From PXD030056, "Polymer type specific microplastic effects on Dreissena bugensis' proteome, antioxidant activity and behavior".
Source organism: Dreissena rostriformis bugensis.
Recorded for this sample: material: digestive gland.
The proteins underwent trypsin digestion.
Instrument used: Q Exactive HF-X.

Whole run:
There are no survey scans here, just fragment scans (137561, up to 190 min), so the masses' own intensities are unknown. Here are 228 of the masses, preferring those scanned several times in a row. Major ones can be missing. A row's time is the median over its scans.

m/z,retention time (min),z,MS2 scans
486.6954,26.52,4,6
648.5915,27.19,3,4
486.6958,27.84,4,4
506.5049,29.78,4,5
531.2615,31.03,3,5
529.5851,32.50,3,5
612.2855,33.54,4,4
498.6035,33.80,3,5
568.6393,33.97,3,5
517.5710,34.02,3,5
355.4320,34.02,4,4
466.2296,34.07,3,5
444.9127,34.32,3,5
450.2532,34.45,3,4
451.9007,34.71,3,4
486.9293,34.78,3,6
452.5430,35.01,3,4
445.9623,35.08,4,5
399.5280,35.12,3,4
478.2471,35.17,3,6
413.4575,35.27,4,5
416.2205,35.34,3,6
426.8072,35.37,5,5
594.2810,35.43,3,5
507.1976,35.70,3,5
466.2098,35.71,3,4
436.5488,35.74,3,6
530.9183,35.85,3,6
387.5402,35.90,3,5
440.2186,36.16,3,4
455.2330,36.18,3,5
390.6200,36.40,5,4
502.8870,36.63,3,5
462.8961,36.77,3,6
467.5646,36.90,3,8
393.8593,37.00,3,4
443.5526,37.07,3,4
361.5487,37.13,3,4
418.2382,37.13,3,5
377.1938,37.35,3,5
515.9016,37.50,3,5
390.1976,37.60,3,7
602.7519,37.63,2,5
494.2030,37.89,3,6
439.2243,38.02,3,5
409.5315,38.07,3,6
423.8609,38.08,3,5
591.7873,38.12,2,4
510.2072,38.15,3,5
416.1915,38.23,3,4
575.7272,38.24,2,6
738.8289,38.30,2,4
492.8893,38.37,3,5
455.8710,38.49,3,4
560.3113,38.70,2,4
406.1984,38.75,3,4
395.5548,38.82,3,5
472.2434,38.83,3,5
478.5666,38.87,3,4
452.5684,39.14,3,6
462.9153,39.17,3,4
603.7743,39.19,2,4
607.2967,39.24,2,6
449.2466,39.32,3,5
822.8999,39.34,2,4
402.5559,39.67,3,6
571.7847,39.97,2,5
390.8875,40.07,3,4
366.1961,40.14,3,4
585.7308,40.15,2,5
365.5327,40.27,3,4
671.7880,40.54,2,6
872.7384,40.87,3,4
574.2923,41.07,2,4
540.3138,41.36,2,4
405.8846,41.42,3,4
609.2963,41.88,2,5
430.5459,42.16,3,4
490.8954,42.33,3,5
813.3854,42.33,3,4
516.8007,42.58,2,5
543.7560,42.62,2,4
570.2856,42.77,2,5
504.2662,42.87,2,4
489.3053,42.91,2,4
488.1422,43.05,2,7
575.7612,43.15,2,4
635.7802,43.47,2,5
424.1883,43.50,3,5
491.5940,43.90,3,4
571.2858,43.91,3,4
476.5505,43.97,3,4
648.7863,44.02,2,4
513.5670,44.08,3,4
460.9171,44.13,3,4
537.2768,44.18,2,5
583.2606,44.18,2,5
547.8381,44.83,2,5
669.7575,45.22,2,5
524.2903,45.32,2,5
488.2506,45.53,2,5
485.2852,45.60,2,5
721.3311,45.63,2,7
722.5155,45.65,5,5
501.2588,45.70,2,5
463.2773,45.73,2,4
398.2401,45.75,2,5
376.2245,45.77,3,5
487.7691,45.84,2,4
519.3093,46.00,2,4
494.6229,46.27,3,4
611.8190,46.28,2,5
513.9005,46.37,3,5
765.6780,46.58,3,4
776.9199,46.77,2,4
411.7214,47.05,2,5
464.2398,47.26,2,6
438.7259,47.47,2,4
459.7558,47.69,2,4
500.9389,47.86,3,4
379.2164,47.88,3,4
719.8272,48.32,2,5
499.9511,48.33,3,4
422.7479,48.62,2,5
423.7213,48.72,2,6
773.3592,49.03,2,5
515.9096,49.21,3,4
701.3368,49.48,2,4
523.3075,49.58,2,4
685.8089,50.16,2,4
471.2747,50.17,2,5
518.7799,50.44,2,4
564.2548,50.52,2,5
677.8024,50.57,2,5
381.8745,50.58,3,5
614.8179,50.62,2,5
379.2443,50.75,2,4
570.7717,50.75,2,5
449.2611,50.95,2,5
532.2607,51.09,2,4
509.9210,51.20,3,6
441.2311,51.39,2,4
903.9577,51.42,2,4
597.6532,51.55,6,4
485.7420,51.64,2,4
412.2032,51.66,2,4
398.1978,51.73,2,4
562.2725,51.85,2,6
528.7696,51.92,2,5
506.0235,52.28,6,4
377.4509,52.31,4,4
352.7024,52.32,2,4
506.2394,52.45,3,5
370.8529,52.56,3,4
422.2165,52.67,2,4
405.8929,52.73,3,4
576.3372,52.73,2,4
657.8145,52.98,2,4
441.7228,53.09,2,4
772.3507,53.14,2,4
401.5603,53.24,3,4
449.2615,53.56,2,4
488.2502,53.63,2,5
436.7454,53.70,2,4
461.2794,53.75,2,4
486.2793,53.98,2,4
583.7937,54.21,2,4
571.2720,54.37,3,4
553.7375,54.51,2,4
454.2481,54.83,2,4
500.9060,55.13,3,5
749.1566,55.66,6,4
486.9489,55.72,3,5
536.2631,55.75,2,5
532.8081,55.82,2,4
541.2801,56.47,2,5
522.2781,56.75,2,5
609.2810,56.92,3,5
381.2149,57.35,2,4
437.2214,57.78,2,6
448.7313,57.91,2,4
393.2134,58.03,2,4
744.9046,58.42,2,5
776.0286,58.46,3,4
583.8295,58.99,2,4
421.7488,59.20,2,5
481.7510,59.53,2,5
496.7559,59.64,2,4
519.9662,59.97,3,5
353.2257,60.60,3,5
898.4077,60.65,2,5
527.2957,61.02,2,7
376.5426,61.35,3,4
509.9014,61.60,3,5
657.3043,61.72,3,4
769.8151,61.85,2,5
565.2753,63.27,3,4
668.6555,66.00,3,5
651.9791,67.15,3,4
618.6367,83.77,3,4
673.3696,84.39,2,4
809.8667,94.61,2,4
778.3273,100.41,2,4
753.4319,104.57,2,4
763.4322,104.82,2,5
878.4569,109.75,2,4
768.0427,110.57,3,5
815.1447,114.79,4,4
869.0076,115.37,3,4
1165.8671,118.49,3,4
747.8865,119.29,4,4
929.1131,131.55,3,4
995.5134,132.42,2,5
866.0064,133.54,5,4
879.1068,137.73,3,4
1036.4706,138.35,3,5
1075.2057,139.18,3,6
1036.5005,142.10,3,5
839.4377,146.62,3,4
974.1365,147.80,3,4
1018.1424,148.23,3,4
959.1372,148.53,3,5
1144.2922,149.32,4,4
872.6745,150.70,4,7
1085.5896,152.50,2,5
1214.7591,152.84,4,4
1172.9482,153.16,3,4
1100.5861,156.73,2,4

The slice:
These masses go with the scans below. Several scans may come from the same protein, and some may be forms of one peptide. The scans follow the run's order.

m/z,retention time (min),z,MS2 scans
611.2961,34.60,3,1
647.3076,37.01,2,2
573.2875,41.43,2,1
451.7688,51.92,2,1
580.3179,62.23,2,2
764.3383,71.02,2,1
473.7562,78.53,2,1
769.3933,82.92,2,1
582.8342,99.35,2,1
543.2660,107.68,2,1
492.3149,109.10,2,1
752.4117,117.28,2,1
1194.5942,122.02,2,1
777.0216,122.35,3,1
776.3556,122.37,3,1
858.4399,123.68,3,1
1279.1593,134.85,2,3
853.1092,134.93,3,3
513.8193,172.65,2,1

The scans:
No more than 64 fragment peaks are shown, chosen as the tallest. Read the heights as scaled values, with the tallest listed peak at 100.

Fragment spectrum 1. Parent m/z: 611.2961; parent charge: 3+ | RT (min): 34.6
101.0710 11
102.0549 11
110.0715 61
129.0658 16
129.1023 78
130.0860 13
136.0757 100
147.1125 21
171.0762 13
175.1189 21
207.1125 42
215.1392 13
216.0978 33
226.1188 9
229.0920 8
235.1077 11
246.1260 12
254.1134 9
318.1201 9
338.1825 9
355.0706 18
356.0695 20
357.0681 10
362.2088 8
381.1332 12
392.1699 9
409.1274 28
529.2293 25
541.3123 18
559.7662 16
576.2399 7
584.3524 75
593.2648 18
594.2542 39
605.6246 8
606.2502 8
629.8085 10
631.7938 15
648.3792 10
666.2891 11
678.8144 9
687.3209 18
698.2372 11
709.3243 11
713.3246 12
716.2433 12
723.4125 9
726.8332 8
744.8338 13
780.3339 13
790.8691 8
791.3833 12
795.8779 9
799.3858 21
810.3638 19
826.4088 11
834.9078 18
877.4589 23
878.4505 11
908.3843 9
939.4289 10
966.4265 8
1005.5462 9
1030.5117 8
Assigned peaks: y1 (147.11), y5 (648.38), y7 (877.46), y8 (1005.55), y13²⁺ (799.39), y14²⁺ (834.91), b2 (235.11), y1-H2O (129.10), y1-NH3 (130.09), y13-NH3²⁺ (790.87), a2 (207.11), precursor-NH3³⁺ (605.62), immonium Y (136.08)
Proposed peptide: YANNSNYKNDTMIRK
Match probability: 90%
From: Mago nashi (DPMN_055210, A0A9D4CPJ9, Dreissena polymorpha)

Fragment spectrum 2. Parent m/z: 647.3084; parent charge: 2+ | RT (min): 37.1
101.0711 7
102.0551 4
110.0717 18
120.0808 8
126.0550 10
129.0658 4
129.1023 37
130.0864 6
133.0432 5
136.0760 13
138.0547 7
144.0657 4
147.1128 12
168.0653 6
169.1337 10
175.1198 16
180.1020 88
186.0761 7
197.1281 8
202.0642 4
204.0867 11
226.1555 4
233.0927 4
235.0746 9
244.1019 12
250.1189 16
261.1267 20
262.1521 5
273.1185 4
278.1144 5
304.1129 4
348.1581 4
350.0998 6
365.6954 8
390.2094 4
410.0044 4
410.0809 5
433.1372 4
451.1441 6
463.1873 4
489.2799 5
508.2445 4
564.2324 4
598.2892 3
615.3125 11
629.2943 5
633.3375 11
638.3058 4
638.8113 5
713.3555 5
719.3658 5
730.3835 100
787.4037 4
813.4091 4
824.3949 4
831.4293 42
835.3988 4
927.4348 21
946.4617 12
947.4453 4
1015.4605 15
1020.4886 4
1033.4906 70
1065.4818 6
Assigned peaks: y1 (175.12), y2 (262.15), y3 (390.21), y4 (489.28), y6 (633.34), y7 (730.38), y7²⁺ (365.70), y8 (831.43), y9 (946.46), y10 (1033.49), b2 (261.13), b3 (348.16), b4 (463.19), b5 (564.23), y6-H2O (615.31), y7-NH3 (713.36), y8-H2O (813.41), y10-H2O²⁺ (508.24), b2-CH4SO (197.13), precursor-H2O²⁺ (638.31), int M[Oxidation]S (235.07), int SDT (304.11), int M[Oxidation]SD (350.10), immonium Q (101.07), precursor-H2O²⁺+i (638.81)
Proposed peptide: LM[Oxidation]SDTPGSVQSR
Match probability: 99%
From: Uncharacterized protein (DPMN_105043, A0A9D4HAV9, Dreissena polymorpha)

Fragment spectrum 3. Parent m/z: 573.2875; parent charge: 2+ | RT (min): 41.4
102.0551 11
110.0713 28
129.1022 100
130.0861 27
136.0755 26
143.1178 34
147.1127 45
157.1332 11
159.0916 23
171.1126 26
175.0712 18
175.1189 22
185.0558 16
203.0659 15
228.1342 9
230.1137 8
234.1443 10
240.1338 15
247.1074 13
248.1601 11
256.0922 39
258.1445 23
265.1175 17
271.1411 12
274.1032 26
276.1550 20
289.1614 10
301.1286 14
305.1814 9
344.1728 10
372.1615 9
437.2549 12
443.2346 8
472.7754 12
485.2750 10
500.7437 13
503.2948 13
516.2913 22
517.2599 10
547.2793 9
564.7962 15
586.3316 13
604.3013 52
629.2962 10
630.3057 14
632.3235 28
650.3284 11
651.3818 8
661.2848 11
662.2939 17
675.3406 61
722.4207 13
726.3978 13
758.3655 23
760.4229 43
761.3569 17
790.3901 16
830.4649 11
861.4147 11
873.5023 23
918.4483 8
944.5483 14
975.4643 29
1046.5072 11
Assigned peaks: y1 (147.11), y2 (234.14), y3 (305.18), y6 (547.28), y7 (604.30), y8 (675.34), y9 (861.41), y10 (918.45), y11 (975.46), y12 (1046.51), b2 (171.11), b3 (228.13), y1-H2O (129.10), y1-NH3 (130.09), a2 (143.12), int AAS (230.11), int GGW (301.13), immonium W (159.09)
Proposed peptide: VAGGWAGGNAASK
Match probability: 99%
From: Dihydropteridine reductase (DPMN_164088, A0A9D4ITE8, Dreissena polymorpha)

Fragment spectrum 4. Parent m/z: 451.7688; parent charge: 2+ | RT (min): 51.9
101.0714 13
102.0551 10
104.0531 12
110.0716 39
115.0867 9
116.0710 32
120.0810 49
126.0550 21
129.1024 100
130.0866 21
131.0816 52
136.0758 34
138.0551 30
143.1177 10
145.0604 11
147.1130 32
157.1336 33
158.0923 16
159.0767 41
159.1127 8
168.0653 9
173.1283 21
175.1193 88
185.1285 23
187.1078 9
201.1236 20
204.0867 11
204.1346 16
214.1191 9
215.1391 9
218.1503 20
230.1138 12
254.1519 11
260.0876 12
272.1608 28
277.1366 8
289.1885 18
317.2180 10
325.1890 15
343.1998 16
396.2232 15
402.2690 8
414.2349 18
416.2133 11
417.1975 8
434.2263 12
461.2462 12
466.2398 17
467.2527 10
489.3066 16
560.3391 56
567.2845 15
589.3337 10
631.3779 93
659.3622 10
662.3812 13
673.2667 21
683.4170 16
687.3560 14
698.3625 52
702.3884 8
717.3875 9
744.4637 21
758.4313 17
Assigned peaks: y1 (147.11), y2 (218.15), y3 (289.19), y4 (402.27), y5 (489.31), y6 (560.34), y7 (631.38), y8 (744.46), b2 (159.08), b3 (272.16), b4 (343.20), b5 (414.23), y1-H2O (129.10), y1-NH3 (130.09), y2-NH3 (201.12), b3-H2O (254.15), b4-H2O (325.19), b5-H2O (396.22), a2 (131.08), int AAS (230.11)
Proposed peptide: SAIAASLAAK
Match probability: 99%
From: Dihydropteridine reductase (DPMN_164088, A0A9D4ITE8, Dreissena polymorpha)

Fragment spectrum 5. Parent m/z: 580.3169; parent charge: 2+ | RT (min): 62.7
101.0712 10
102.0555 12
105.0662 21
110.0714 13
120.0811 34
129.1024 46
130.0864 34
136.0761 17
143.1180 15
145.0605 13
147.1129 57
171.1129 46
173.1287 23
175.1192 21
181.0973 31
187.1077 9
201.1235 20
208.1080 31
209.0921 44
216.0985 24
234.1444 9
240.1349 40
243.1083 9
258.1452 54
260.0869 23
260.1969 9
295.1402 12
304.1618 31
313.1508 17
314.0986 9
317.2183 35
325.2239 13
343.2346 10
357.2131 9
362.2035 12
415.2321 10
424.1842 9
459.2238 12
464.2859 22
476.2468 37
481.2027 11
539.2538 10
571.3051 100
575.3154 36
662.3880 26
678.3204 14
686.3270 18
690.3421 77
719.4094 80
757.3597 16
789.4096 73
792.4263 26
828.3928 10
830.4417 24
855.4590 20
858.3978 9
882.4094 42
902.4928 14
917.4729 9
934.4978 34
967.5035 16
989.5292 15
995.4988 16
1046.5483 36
Assigned peaks: y1 (147.11), y2 (234.14), y3 (362.20), y4 (476.25), y5 (575.32), y6 (690.34), y7 (789.41), y8 (902.49), y9 (989.53), y10 (1046.55), b2 (171.11), b3 (258.15), y1-H2O (129.10), y1-NH3 (130.09), y4-NH3 (459.22), b3-H2O (240.13), a2 (143.12), int GS (145.06), int SL-CO (173.13), int SL (201.12), int QS (216.10), int NQ (243.11), int GSLV (357.21), immonium Q (101.07)
Proposed peptide: IGSLVDVNQSK
Match probability: 99%
From: Mago nashi (DPMN_055210, A0A9D4CPJ9, Dreissena polymorpha)
Likely interfering peptide: QPSQGPTFGIK/2 at m/z 580.31, with y2 (260.20), b3 (313.15), y3 (317.22), y4 (464.29), y6 (662.39), y7 (719.41), y9 (934.50)

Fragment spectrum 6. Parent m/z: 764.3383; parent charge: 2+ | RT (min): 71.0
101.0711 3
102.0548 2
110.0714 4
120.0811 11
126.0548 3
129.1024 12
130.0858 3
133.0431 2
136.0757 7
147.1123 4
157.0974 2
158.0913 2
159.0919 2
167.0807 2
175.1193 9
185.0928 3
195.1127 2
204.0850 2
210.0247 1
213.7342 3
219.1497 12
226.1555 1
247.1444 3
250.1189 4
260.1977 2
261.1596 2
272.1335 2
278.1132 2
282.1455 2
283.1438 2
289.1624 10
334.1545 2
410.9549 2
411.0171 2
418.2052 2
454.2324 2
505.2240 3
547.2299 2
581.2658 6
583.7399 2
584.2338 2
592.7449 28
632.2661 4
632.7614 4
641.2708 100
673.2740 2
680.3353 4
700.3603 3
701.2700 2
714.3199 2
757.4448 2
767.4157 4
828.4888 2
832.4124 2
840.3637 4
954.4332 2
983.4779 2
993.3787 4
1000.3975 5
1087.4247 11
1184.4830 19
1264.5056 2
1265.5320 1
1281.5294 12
Assigned peaks: y1 (175.12), y2 (289.16), y3 (418.21), y4 (581.27), y5 (680.34), y6 (840.36), y7 (1000.40), y8 (1087.42), y9 (1184.48), y9²⁺ (592.74), y10 (1281.53), y10²⁺ (641.27), b2 (247.14), y1-NH3 (158.09), y2-NH3 (272.13), y9-H2O²⁺ (583.74), y9-NH3²⁺ (584.23), y10-NH3 (1264.51), y10-H2O²⁺ (632.27), y10-NH3²⁺ (632.76), a2 (219.15), int PS-CO (157.10), int PS-H2O (167.08), int PS (185.09), int PP (195.11), int PPS (282.15), int PPSC[Carbamidomethyl]C[Carbamidomethyl]V (701.27), immonium E (102.05), immonium F (120.08), immonium C(cam) (133.04), immonium Y (136.08)
Proposed peptide: FVPPSC[Carbamidomethyl]C[Carbamidomethyl]VYENR
Match probability: 99%
From: Tetraspanin (DPMN_013551, A0A9D4N958, Dreissena polymorpha)

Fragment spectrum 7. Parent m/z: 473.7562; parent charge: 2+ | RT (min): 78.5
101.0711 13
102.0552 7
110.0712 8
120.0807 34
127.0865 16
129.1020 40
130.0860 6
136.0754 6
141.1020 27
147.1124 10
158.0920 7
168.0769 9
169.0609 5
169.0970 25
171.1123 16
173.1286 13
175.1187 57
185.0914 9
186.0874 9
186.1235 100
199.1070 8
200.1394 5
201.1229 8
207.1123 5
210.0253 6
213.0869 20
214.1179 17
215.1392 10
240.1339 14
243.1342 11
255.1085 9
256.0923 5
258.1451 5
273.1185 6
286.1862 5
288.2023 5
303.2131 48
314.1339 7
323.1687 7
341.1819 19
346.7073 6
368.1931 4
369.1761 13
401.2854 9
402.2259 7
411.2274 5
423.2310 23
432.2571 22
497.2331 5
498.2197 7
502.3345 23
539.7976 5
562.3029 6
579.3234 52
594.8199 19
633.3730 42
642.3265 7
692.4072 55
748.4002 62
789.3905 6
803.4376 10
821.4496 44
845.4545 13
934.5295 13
Assigned peaks: y1 (175.12), y2 (288.20), y3 (401.29), y4 (502.33), y5 (633.37), y6 (748.40), y7 (845.45), y7²⁺ (423.23), b2 (199.11), b3 (314.13), y1-NH3 (158.09), a2 (171.11)
Proposed peptide: TPDMTLLR
Match probability: 99%
From: Uncharacterized protein (DPMN_105043, A0A9D4HAV9, Dreissena polymorpha)

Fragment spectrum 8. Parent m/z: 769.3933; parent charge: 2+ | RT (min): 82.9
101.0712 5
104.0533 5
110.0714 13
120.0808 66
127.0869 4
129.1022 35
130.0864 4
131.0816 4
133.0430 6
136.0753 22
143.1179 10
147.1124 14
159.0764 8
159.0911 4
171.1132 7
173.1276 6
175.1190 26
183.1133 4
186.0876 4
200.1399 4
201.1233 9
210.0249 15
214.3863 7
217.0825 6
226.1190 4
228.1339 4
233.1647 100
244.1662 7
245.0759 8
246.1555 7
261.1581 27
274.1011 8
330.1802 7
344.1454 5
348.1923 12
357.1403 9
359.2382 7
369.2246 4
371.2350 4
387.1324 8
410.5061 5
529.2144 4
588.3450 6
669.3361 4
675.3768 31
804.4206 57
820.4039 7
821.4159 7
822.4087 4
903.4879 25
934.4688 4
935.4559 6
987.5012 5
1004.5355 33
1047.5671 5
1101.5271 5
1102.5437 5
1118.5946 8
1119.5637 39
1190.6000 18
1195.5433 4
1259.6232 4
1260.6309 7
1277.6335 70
Assigned peaks: y1 (175.12), y2 (246.16), y3 (359.24), y5 (588.35), y6 (675.38), y7 (804.42), y8 (903.49), y9 (1004.54), y10 (1119.56), y11 (1190.60), y12 (1277.63), b2 (261.16), b3 (348.19), y9-NH3 (987.50), y10-NH3 (1102.54), y12-H2O (1259.62), b3-H2O (330.18), a2 (233.16), int SA-CO (131.08), int SA (159.08), int IS-CO (173.13), int IS-H2O (183.11), int IS (201.12), int DT (217.08), int SAD (274.10), immonium Q (101.07), immonium F (120.08)
Proposed peptide: FISADTVESTQLAR
Match probability: 99%
From: Cationic amino acid transporter C-terminal domain-containing protein (DPMN_129297, A0A9D4JX82, Dreissena polymorpha)

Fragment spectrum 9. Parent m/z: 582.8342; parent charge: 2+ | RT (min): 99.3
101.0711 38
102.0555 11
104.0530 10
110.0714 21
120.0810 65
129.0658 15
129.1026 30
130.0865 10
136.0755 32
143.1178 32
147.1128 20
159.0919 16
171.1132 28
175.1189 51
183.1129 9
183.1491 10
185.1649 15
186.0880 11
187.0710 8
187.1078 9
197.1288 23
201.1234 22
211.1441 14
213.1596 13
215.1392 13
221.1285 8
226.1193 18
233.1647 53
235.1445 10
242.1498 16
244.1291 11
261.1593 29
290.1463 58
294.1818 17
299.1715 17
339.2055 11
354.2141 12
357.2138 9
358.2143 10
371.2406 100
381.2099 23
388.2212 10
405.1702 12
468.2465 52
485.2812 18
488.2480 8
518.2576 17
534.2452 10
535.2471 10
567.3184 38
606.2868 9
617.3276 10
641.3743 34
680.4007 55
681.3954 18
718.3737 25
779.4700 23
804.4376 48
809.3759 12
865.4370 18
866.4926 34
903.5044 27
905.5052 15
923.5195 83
Assigned peaks: y1 (147.11), y2 (294.18), y3 (381.21), y4 (468.25), y5 (567.32), y6 (680.40), y7 (779.47), y8 (866.49), y9 (923.52), b2 (129.07), b3 (242.15), b4 (299.17), y1-H2O (129.10), y1-NH3 (130.09), y9-H2O (905.51), a2 (101.07), int GSV-H2O (226.12), int GSV (244.13), int LGSV (357.21), immonium F (120.08)
Proposed peptide: GALGSVIVSSFK
Match probability: 99%
From: Dihydropteridine reductase (DPMN_164088, A0A9D4ITE8, Dreissena polymorpha)

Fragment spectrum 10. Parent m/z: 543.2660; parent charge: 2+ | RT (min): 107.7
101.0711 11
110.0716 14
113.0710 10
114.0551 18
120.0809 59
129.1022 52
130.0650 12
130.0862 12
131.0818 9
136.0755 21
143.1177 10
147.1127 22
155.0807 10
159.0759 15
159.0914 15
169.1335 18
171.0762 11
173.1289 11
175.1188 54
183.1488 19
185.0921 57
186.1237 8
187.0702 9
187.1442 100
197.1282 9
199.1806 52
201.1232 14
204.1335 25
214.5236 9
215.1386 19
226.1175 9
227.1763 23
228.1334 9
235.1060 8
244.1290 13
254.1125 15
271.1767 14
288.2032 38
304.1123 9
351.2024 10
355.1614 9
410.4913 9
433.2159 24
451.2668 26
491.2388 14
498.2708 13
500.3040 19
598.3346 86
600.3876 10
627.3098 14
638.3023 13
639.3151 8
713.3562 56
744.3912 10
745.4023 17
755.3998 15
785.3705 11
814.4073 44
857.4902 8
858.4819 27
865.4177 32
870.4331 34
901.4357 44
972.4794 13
Assigned peaks: y1 (175.12), y2 (288.20), y3 (451.27), y4 (598.33), y5 (713.36), y6 (814.41), y7 (901.44), y8 (972.48), b1 (114.06), b2 (185.09), y2-NH3 (271.18), b3-H2O (254.11), b4-H2O (355.16), a3 (244.13), int AS-CO (131.08), int AS (159.08), int STD (304.11), immonium F (120.08), immonium Y (136.08)
Proposed peptide: [Acetyl]-AASTDFYLR
Match probability: 99%
From: Mago nashi (DPMN_055210, A0A9D4CPJ9, Dreissena polymorpha)

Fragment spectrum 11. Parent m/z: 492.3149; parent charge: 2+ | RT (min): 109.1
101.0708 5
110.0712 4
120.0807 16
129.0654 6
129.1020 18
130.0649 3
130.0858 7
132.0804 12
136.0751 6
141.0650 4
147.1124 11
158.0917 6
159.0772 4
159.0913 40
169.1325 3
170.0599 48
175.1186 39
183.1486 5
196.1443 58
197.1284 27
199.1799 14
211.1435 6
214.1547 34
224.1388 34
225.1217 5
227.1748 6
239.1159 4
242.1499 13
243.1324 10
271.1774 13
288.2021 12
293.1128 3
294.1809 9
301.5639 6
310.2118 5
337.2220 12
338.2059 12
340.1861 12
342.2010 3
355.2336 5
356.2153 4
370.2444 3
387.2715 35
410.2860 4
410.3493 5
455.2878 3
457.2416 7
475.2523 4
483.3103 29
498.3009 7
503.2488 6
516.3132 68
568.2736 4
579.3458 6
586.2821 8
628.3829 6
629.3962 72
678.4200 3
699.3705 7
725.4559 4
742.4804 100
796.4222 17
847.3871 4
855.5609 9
Assigned peaks: y1 (175.12), y2 (288.20), y4 (516.31), y5 (629.40), y6 (742.48), y7 (855.56), b2 (242.15), b3 (355.23), y1-NH3 (158.09), y2-NH3 (271.18), y4-H2O (498.30), y6-NH3 (725.46), b2-H2O (224.14), b2-NH3 (225.12), b3-H2O (337.22), b3-NH3 (338.21), b6-H2O (678.42), a1 (101.07), a2 (214.15), precursor-H2O²⁺ (483.31), int II-CO (199.18), int II (227.17), int IID (342.20), int IIID (455.29)
Proposed peptide: QIIIDILR
Match probability: 95%
From: Uncharacterized protein (DPMN_052246, A0A9D4HP53, Dreissena polymorpha)

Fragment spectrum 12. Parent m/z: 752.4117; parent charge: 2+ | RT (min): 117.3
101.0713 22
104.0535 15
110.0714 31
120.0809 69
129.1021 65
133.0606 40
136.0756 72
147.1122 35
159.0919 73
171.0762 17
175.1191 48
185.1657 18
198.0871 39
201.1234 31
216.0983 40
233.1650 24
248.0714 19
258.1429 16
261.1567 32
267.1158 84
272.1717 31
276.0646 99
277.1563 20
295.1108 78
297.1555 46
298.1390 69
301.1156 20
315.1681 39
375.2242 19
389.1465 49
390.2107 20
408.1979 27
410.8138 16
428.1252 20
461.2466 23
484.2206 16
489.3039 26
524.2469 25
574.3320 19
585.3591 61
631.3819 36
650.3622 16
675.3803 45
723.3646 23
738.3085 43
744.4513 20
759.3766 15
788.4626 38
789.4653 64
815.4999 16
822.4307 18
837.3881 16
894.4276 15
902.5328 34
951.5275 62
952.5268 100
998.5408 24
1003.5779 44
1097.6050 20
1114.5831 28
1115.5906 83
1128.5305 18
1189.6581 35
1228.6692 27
Relative to scan 4, the neutral mass is about 601.29 Da heavier. Recurring here: that scan's y1, y5 and y7.
Assigned peaks: y1 (147.11), y5 (489.30), y7 (631.38), y9 (815.50), y10 (902.53), y11 (1003.58), y12 (1189.66), b2 (216.10), b3 (315.17), y1-H2O (129.10), y2-NH3 (201.12), b2-H2O (198.09), b3-H2O (297.16), b3-NH3 (298.14), b4-NH3 (484.22), a1 (101.07), immonium W (159.09)
Proposed peptide: QSVWTSAIAASLAAK
Match probability: 99%
From: Dihydropteridine reductase (DPMN_164088, A0A9D4ITE8, Dreissena polymorpha)

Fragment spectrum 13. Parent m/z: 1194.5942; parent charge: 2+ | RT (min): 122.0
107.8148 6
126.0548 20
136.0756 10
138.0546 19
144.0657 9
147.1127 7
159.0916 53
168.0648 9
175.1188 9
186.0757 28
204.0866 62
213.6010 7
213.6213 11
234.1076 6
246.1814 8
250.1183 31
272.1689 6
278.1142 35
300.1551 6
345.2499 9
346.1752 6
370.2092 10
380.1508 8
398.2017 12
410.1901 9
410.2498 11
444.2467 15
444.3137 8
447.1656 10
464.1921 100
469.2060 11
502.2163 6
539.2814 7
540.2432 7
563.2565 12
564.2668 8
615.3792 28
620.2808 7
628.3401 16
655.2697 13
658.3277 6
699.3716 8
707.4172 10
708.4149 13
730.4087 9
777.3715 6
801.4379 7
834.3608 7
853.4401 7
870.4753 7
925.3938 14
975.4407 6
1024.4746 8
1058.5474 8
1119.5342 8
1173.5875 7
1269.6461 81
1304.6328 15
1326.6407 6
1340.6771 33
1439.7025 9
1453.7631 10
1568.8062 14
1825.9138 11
Assigned peaks: y1 (147.11), y2 (246.18), y3 (345.25), y4 (444.31), y6 (615.38), y7 (730.41), y8 (801.44), y10 (1058.55), y12 (1269.65), y13 (1340.68), y14 (1453.76), y15 (1568.81), y18 (1825.91), b2 (278.11), b3 (464.19), b4 (563.26), b5 (620.28), b10 (1119.53), b3-NH3 (447.17), a2 (250.12), int DLA (300.16), int GNVV (370.21), int PNEQ (469.21), int PNEQA (540.24), int PNEQAD (655.27), immonium Y (136.08), immonium W (159.09)
Proposed peptide: NYWVGSIDLAPNEQADGNVVVK
Match probability: 99%
From: Dihydropteridine reductase (DPMN_164088, A0A9D4ITE8, Dreissena polymorpha)

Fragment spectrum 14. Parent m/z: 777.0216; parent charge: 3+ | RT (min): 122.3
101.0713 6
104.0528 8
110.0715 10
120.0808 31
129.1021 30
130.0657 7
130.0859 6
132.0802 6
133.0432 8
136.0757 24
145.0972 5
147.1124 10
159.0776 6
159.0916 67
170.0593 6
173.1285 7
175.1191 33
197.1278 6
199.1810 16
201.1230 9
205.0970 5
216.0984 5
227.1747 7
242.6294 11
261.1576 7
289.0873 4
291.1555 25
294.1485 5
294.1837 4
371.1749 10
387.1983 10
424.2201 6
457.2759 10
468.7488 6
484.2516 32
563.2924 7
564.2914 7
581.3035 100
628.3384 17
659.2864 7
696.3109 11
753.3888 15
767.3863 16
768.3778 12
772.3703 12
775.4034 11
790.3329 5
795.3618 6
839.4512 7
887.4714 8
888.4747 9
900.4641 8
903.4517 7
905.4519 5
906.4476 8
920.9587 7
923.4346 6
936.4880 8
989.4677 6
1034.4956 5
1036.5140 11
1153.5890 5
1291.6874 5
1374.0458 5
Assigned peaks: y1 (175.12), y3 (387.20), y4 (484.25), y4²⁺ (242.63), y5 (581.30), y5²⁺ (291.16), y6 (767.39), b2 (227.17), b7 (772.37), y5-H2O (563.29), y9-H2O (1034.50), a2 (199.18), immonium Q (101.07), immonium M (104.05), immonium W (159.09), y5-H2O+i (564.29)
Proposed peptide: IIDDSEVMQEDDGLWPPPDR picked at isotope +2
Match probability: 90%
From: Mago nashi (DPMN_055210, A0A9D4CPJ9, Dreissena polymorpha)

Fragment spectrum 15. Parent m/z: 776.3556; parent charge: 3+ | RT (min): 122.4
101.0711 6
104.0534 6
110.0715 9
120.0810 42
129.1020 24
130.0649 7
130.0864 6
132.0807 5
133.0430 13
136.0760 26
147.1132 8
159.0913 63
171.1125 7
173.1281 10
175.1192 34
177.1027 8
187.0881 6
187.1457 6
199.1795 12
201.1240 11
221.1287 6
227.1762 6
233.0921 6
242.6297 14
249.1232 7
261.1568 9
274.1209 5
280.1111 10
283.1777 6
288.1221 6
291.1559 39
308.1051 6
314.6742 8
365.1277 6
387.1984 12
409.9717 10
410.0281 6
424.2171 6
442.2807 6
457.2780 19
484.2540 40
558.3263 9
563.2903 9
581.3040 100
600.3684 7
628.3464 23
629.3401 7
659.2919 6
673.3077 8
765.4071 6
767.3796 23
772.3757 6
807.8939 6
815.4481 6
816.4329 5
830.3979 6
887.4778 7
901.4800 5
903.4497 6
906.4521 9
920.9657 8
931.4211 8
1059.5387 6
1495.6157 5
Assigned peaks: y1 (175.12), y3 (387.20), y4 (484.25), y4²⁺ (242.63), y5 (581.30), y5²⁺ (291.16), y6 (767.38), b2 (227.18), b6 (673.31), b7 (772.38), y5-H2O (563.29), a2 (199.18), int GL (171.11), immonium Q (101.07), immonium M (104.05), immonium W (159.09)
Proposed peptide: IIDDSEVMQEDDGLWPPPDR
Match probability: 90%
From: Mago nashi (DPMN_055210, A0A9D4CPJ9, Dreissena polymorpha)

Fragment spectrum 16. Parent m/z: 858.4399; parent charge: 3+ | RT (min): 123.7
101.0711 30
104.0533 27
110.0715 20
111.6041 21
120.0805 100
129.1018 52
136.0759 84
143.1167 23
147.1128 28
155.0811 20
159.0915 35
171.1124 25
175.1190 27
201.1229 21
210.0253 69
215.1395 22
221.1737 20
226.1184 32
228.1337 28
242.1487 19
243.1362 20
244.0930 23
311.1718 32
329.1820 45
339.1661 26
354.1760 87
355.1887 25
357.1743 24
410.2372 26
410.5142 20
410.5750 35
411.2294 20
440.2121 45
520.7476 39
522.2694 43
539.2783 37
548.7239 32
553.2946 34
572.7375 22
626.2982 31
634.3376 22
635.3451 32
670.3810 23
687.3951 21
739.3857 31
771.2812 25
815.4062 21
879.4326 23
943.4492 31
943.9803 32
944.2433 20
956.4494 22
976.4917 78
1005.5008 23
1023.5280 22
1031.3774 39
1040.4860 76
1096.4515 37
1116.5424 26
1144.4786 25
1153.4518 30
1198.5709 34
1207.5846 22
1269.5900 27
Assigned peaks: y1 (147.11), y6 (626.30), y7 (739.39), y9 (943.45), y10 (1040.49), y10²⁺ (520.75), y12 (1198.57), y13 (1269.59), b3 (244.09), b4 (357.17), b7 (670.38), b11 (1023.53), y1-H2O (129.10), y2-NH3 (201.12), y10-CH4SO (976.49), b4-H2O (339.17), b6-H2O (539.28), a4 (329.18), int PGA (226.12), int GGL (228.13), int IAG (242.15), int PGAQ (354.18), int QPAI (410.24), int PGAQPA (522.27), immonium Q (101.07), immonium M (104.05), immonium Y (136.08)
Proposed peptide: EGGLVTLPGAQPAIAGTPGM[Oxidation]IGYGMAK
Match probability: 90%
From: Dihydropteridine reductase (DPMN_164088, A0A9D4ITE8, Dreissena polymorpha)

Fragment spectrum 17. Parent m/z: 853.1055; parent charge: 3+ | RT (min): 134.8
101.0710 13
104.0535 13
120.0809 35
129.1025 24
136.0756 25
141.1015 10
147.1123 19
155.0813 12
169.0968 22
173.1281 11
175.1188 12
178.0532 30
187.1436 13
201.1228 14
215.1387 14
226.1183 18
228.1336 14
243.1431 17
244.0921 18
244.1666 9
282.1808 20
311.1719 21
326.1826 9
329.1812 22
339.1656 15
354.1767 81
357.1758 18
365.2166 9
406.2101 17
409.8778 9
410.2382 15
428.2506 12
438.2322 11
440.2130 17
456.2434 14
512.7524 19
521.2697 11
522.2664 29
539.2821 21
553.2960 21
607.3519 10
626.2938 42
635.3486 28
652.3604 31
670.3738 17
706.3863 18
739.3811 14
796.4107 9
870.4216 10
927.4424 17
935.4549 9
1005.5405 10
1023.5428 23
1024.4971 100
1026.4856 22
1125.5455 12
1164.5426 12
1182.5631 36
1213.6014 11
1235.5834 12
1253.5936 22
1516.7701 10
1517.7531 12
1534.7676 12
Compared with scan 16, this peptide measures about 16.00 Da lighter. The peaks in common include that scan's b3, b4, b7, b11, y1, y6 and y7. Moved by the same mass, divided by the ion's charge: scan 16's y9 to 927.44, y10 to 1024.50, y10²⁺ to 512.75, y12 to 1182.56, y13 to 1253.59.
Assigned peaks: y1 (147.11), y4 (406.21), y6 (626.29), y7 (739.38), y8 (870.42), y9 (927.44), y10 (1024.50), y10²⁺ (512.75), y11 (1125.55), y12 (1182.56), y13 (1253.59), y16 (1534.77), b3 (244.09), b4 (357.18), b5 (456.24), b7 (670.37), b11 (1023.54), y1-H2O (129.10), y2-NH3 (201.12), y12-H2O (1164.54), y13-H2O (1235.58), y16-H2O (1516.77), y16-NH3 (1517.75), b4-H2O (339.17), b5-H2O (438.23), b6-H2O (539.28), b7-H2O (652.36), b11-H2O (1005.54), a4 (329.18), a5 (428.25), int PA-CO (141.10), int PG (155.08), int PA (169.10), int TL-CO (187.14), int TL (215.14), int QP (226.12), int GGL (228.13), int PAI (282.18), int PGAQ (354.18), int QPAI (410.24), int PGAQPA (522.27), immonium Q (101.07), immonium M (104.05), immonium Y (136.08)
Proposed peptide: EGGLVTLPGAQPAIAGTPGMIGYGMAK
Match probability: 99%
From: Dihydropteridine reductase (DPMN_164088, A0A9D4ITE8, Dreissena polymorpha)

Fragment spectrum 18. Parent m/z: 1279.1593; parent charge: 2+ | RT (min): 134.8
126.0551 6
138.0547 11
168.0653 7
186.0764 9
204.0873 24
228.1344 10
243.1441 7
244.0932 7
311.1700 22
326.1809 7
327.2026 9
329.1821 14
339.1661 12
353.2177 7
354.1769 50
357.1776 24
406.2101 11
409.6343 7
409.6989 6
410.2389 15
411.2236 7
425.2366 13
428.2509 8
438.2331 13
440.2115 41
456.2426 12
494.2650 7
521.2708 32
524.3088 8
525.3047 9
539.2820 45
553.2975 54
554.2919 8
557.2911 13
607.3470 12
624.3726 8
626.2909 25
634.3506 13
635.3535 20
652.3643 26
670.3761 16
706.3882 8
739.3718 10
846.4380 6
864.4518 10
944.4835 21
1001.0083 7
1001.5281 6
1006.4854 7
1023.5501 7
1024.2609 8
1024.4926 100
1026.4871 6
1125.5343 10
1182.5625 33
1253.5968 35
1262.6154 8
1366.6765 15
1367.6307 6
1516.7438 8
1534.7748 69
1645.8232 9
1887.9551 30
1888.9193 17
Same neutral mass as scan 17, in a different charge state and at about the same time. Shared peaks include scan 17's y4, y6, y7, y10, y11, y12, y13 and y16.
Assigned peaks: y4 (406.21), y6 (626.29), y7 (739.37), y10 (1024.49), y11 (1125.53), y12 (1182.56), y13 (1253.60), y14 (1366.68), y16 (1534.77), y20 (1887.96), y20²⁺ (944.48), y21²⁺ (1001.01), b3 (244.09), b4 (357.18), b5 (456.24), b6 (557.29), b7 (670.38), b11 (1023.55), y16-H2O (1516.74), y17-NH3 (1645.82), b4-H2O (339.17), b5-H2O (438.23), b6-H2O (539.28), b7-H2O (652.36), a4 (329.18), a5 (428.25), int GGL (228.13), int GGLV (327.20), int PAIA (353.22), int PGAQ (354.18), int QPAI (410.24)
Proposed peptide: EGGLVTLPGAQPAIAGTPGMIGYGMAK
Match probability: 99%
From: Dihydropteridine reductase (DPMN_164088, A0A9D4ITE8, Dreissena polymorpha)

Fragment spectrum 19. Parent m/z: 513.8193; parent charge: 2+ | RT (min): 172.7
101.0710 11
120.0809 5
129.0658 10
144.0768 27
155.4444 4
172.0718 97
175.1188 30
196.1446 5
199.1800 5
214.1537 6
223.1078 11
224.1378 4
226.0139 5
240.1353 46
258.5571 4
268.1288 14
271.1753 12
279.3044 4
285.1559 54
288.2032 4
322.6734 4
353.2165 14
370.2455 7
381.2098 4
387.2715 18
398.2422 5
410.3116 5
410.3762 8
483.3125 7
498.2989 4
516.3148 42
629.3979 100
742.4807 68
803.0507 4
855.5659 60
Compared with scan 11, this peptide measures about 43.01 Da heavier. Shared peaks include that scan's y1, y2, y4, y5, y6 and y7. Shifted by that mass: that scan's b2 to 285.16, b3 to 398.24.
Assigned peaks: y1 (175.12), y2 (288.20), y4 (516.31), y5 (629.40), y6 (742.48), y7 (855.57), b1 (172.07), b2 (285.16), b3 (398.24), y2-NH3 (271.18), y4-H2O (498.30), b2-NH3 (268.13), b3-NH3 (381.21), a1 (144.08), a3 (370.25), immonium Q (101.07)
Proposed peptide: [Carbamyl]-QIIIDILR
Match probability: 85%
Competing matches: another sequence or form (15%)
From: Uncharacterized protein (DPMN_052246, A0A9D4HP53, Dreissena polymorpha)

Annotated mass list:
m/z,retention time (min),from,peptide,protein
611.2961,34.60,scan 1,YANNSNYKNDTMIRK,Mago nashi (A0A9D4CPJ9)
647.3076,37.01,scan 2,LM[Oxidation]SDTPGSVQSR,Uncharacterized protein (A0A9D4HAV9)
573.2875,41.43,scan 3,VAGGWAGGNAASK,Dihydropteridine reductase (A0A9D4ITE8)
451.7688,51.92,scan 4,SAIAASLAAK,Dihydropteridine reductase (A0A9D4ITE8)
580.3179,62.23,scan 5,IGSLVDVNQSK,Mago nashi (A0A9D4CPJ9)
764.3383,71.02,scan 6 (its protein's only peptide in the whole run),FVPPSC[Carbamidomethyl]C[Carbamidomethyl]VYENR,Tetraspanin (A0A9D4N958) (rests on one peptide)
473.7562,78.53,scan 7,TPDMTLLR,Uncharacterized protein (A0A9D4HAV9)
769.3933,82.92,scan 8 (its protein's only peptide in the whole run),FISADTVESTQLAR,Cationic amino acid transporter C-terminal domain-containing protein (A0A9D4JX82) (rests on one peptide)
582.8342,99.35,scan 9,GALGSVIVSSFK,Dihydropteridine reductase (A0A9D4ITE8)
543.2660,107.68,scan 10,[Acetyl]-AASTDFYLR,Mago nashi (A0A9D4CPJ9)
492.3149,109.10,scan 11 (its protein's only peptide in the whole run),QIIIDILR,Uncharacterized protein (A0A9D4HP53) (rests on one peptide)
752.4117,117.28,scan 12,QSVWTSAIAASLAAK,Dihydropteridine reductase (A0A9D4ITE8)
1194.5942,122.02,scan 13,NYWVGSIDLAPNEQADGNVVVK,Dihydropteridine reductase (A0A9D4ITE8)
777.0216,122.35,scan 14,IIDDSEVMQEDDGLWPPPDR picked at isotope +2,Mago nashi (A0A9D4CPJ9)
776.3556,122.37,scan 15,IIDDSEVMQEDDGLWPPPDR,Mago nashi (A0A9D4CPJ9)
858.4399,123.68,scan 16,EGGLVTLPGAQPAIAGTPGM[Oxidation]IGYGMAK,Dihydropteridine reductase (A0A9D4ITE8)
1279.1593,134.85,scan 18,EGGLVTLPGAQPAIAGTPGMIGYGMAK,Dihydropteridine reductase (A0A9D4ITE8)
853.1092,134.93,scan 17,EGGLVTLPGAQPAIAGTPGMIGYGMAK,Dihydropteridine reductase (A0A9D4ITE8)
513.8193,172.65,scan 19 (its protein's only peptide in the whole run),[Carbamyl]-QIIIDILR,Uncharacterized protein (A0A9D4HP53) (rests on one peptide)

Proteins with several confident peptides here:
- Scans 1, 5, 10, 14 and 15: 4 peptides of Mago nashi (DPMN_055210, A0A9D4CPJ9, Dreissena polymorpha). These scans cover residues 2-10, 36-50, 65-84 and 106-116 of its 148 residues.
- Scans 2 and 7: 2 peptides of Uncharacterized protein (DPMN_105043, A0A9D4HAV9, Dreissena polymorpha). These scans cover residues 8-27 of its 71 residues.
- Scans 3, 4, 9, 12, 13, 16, 17 and 18: 6 peptides of Dihydropteridine reductase (DPMN_164088, A0A9D4ITE8, Dreissena polymorpha). These scans cover residues 14-25, 28-49, 80-92, 104-118 and 122-148 of its 236 residues.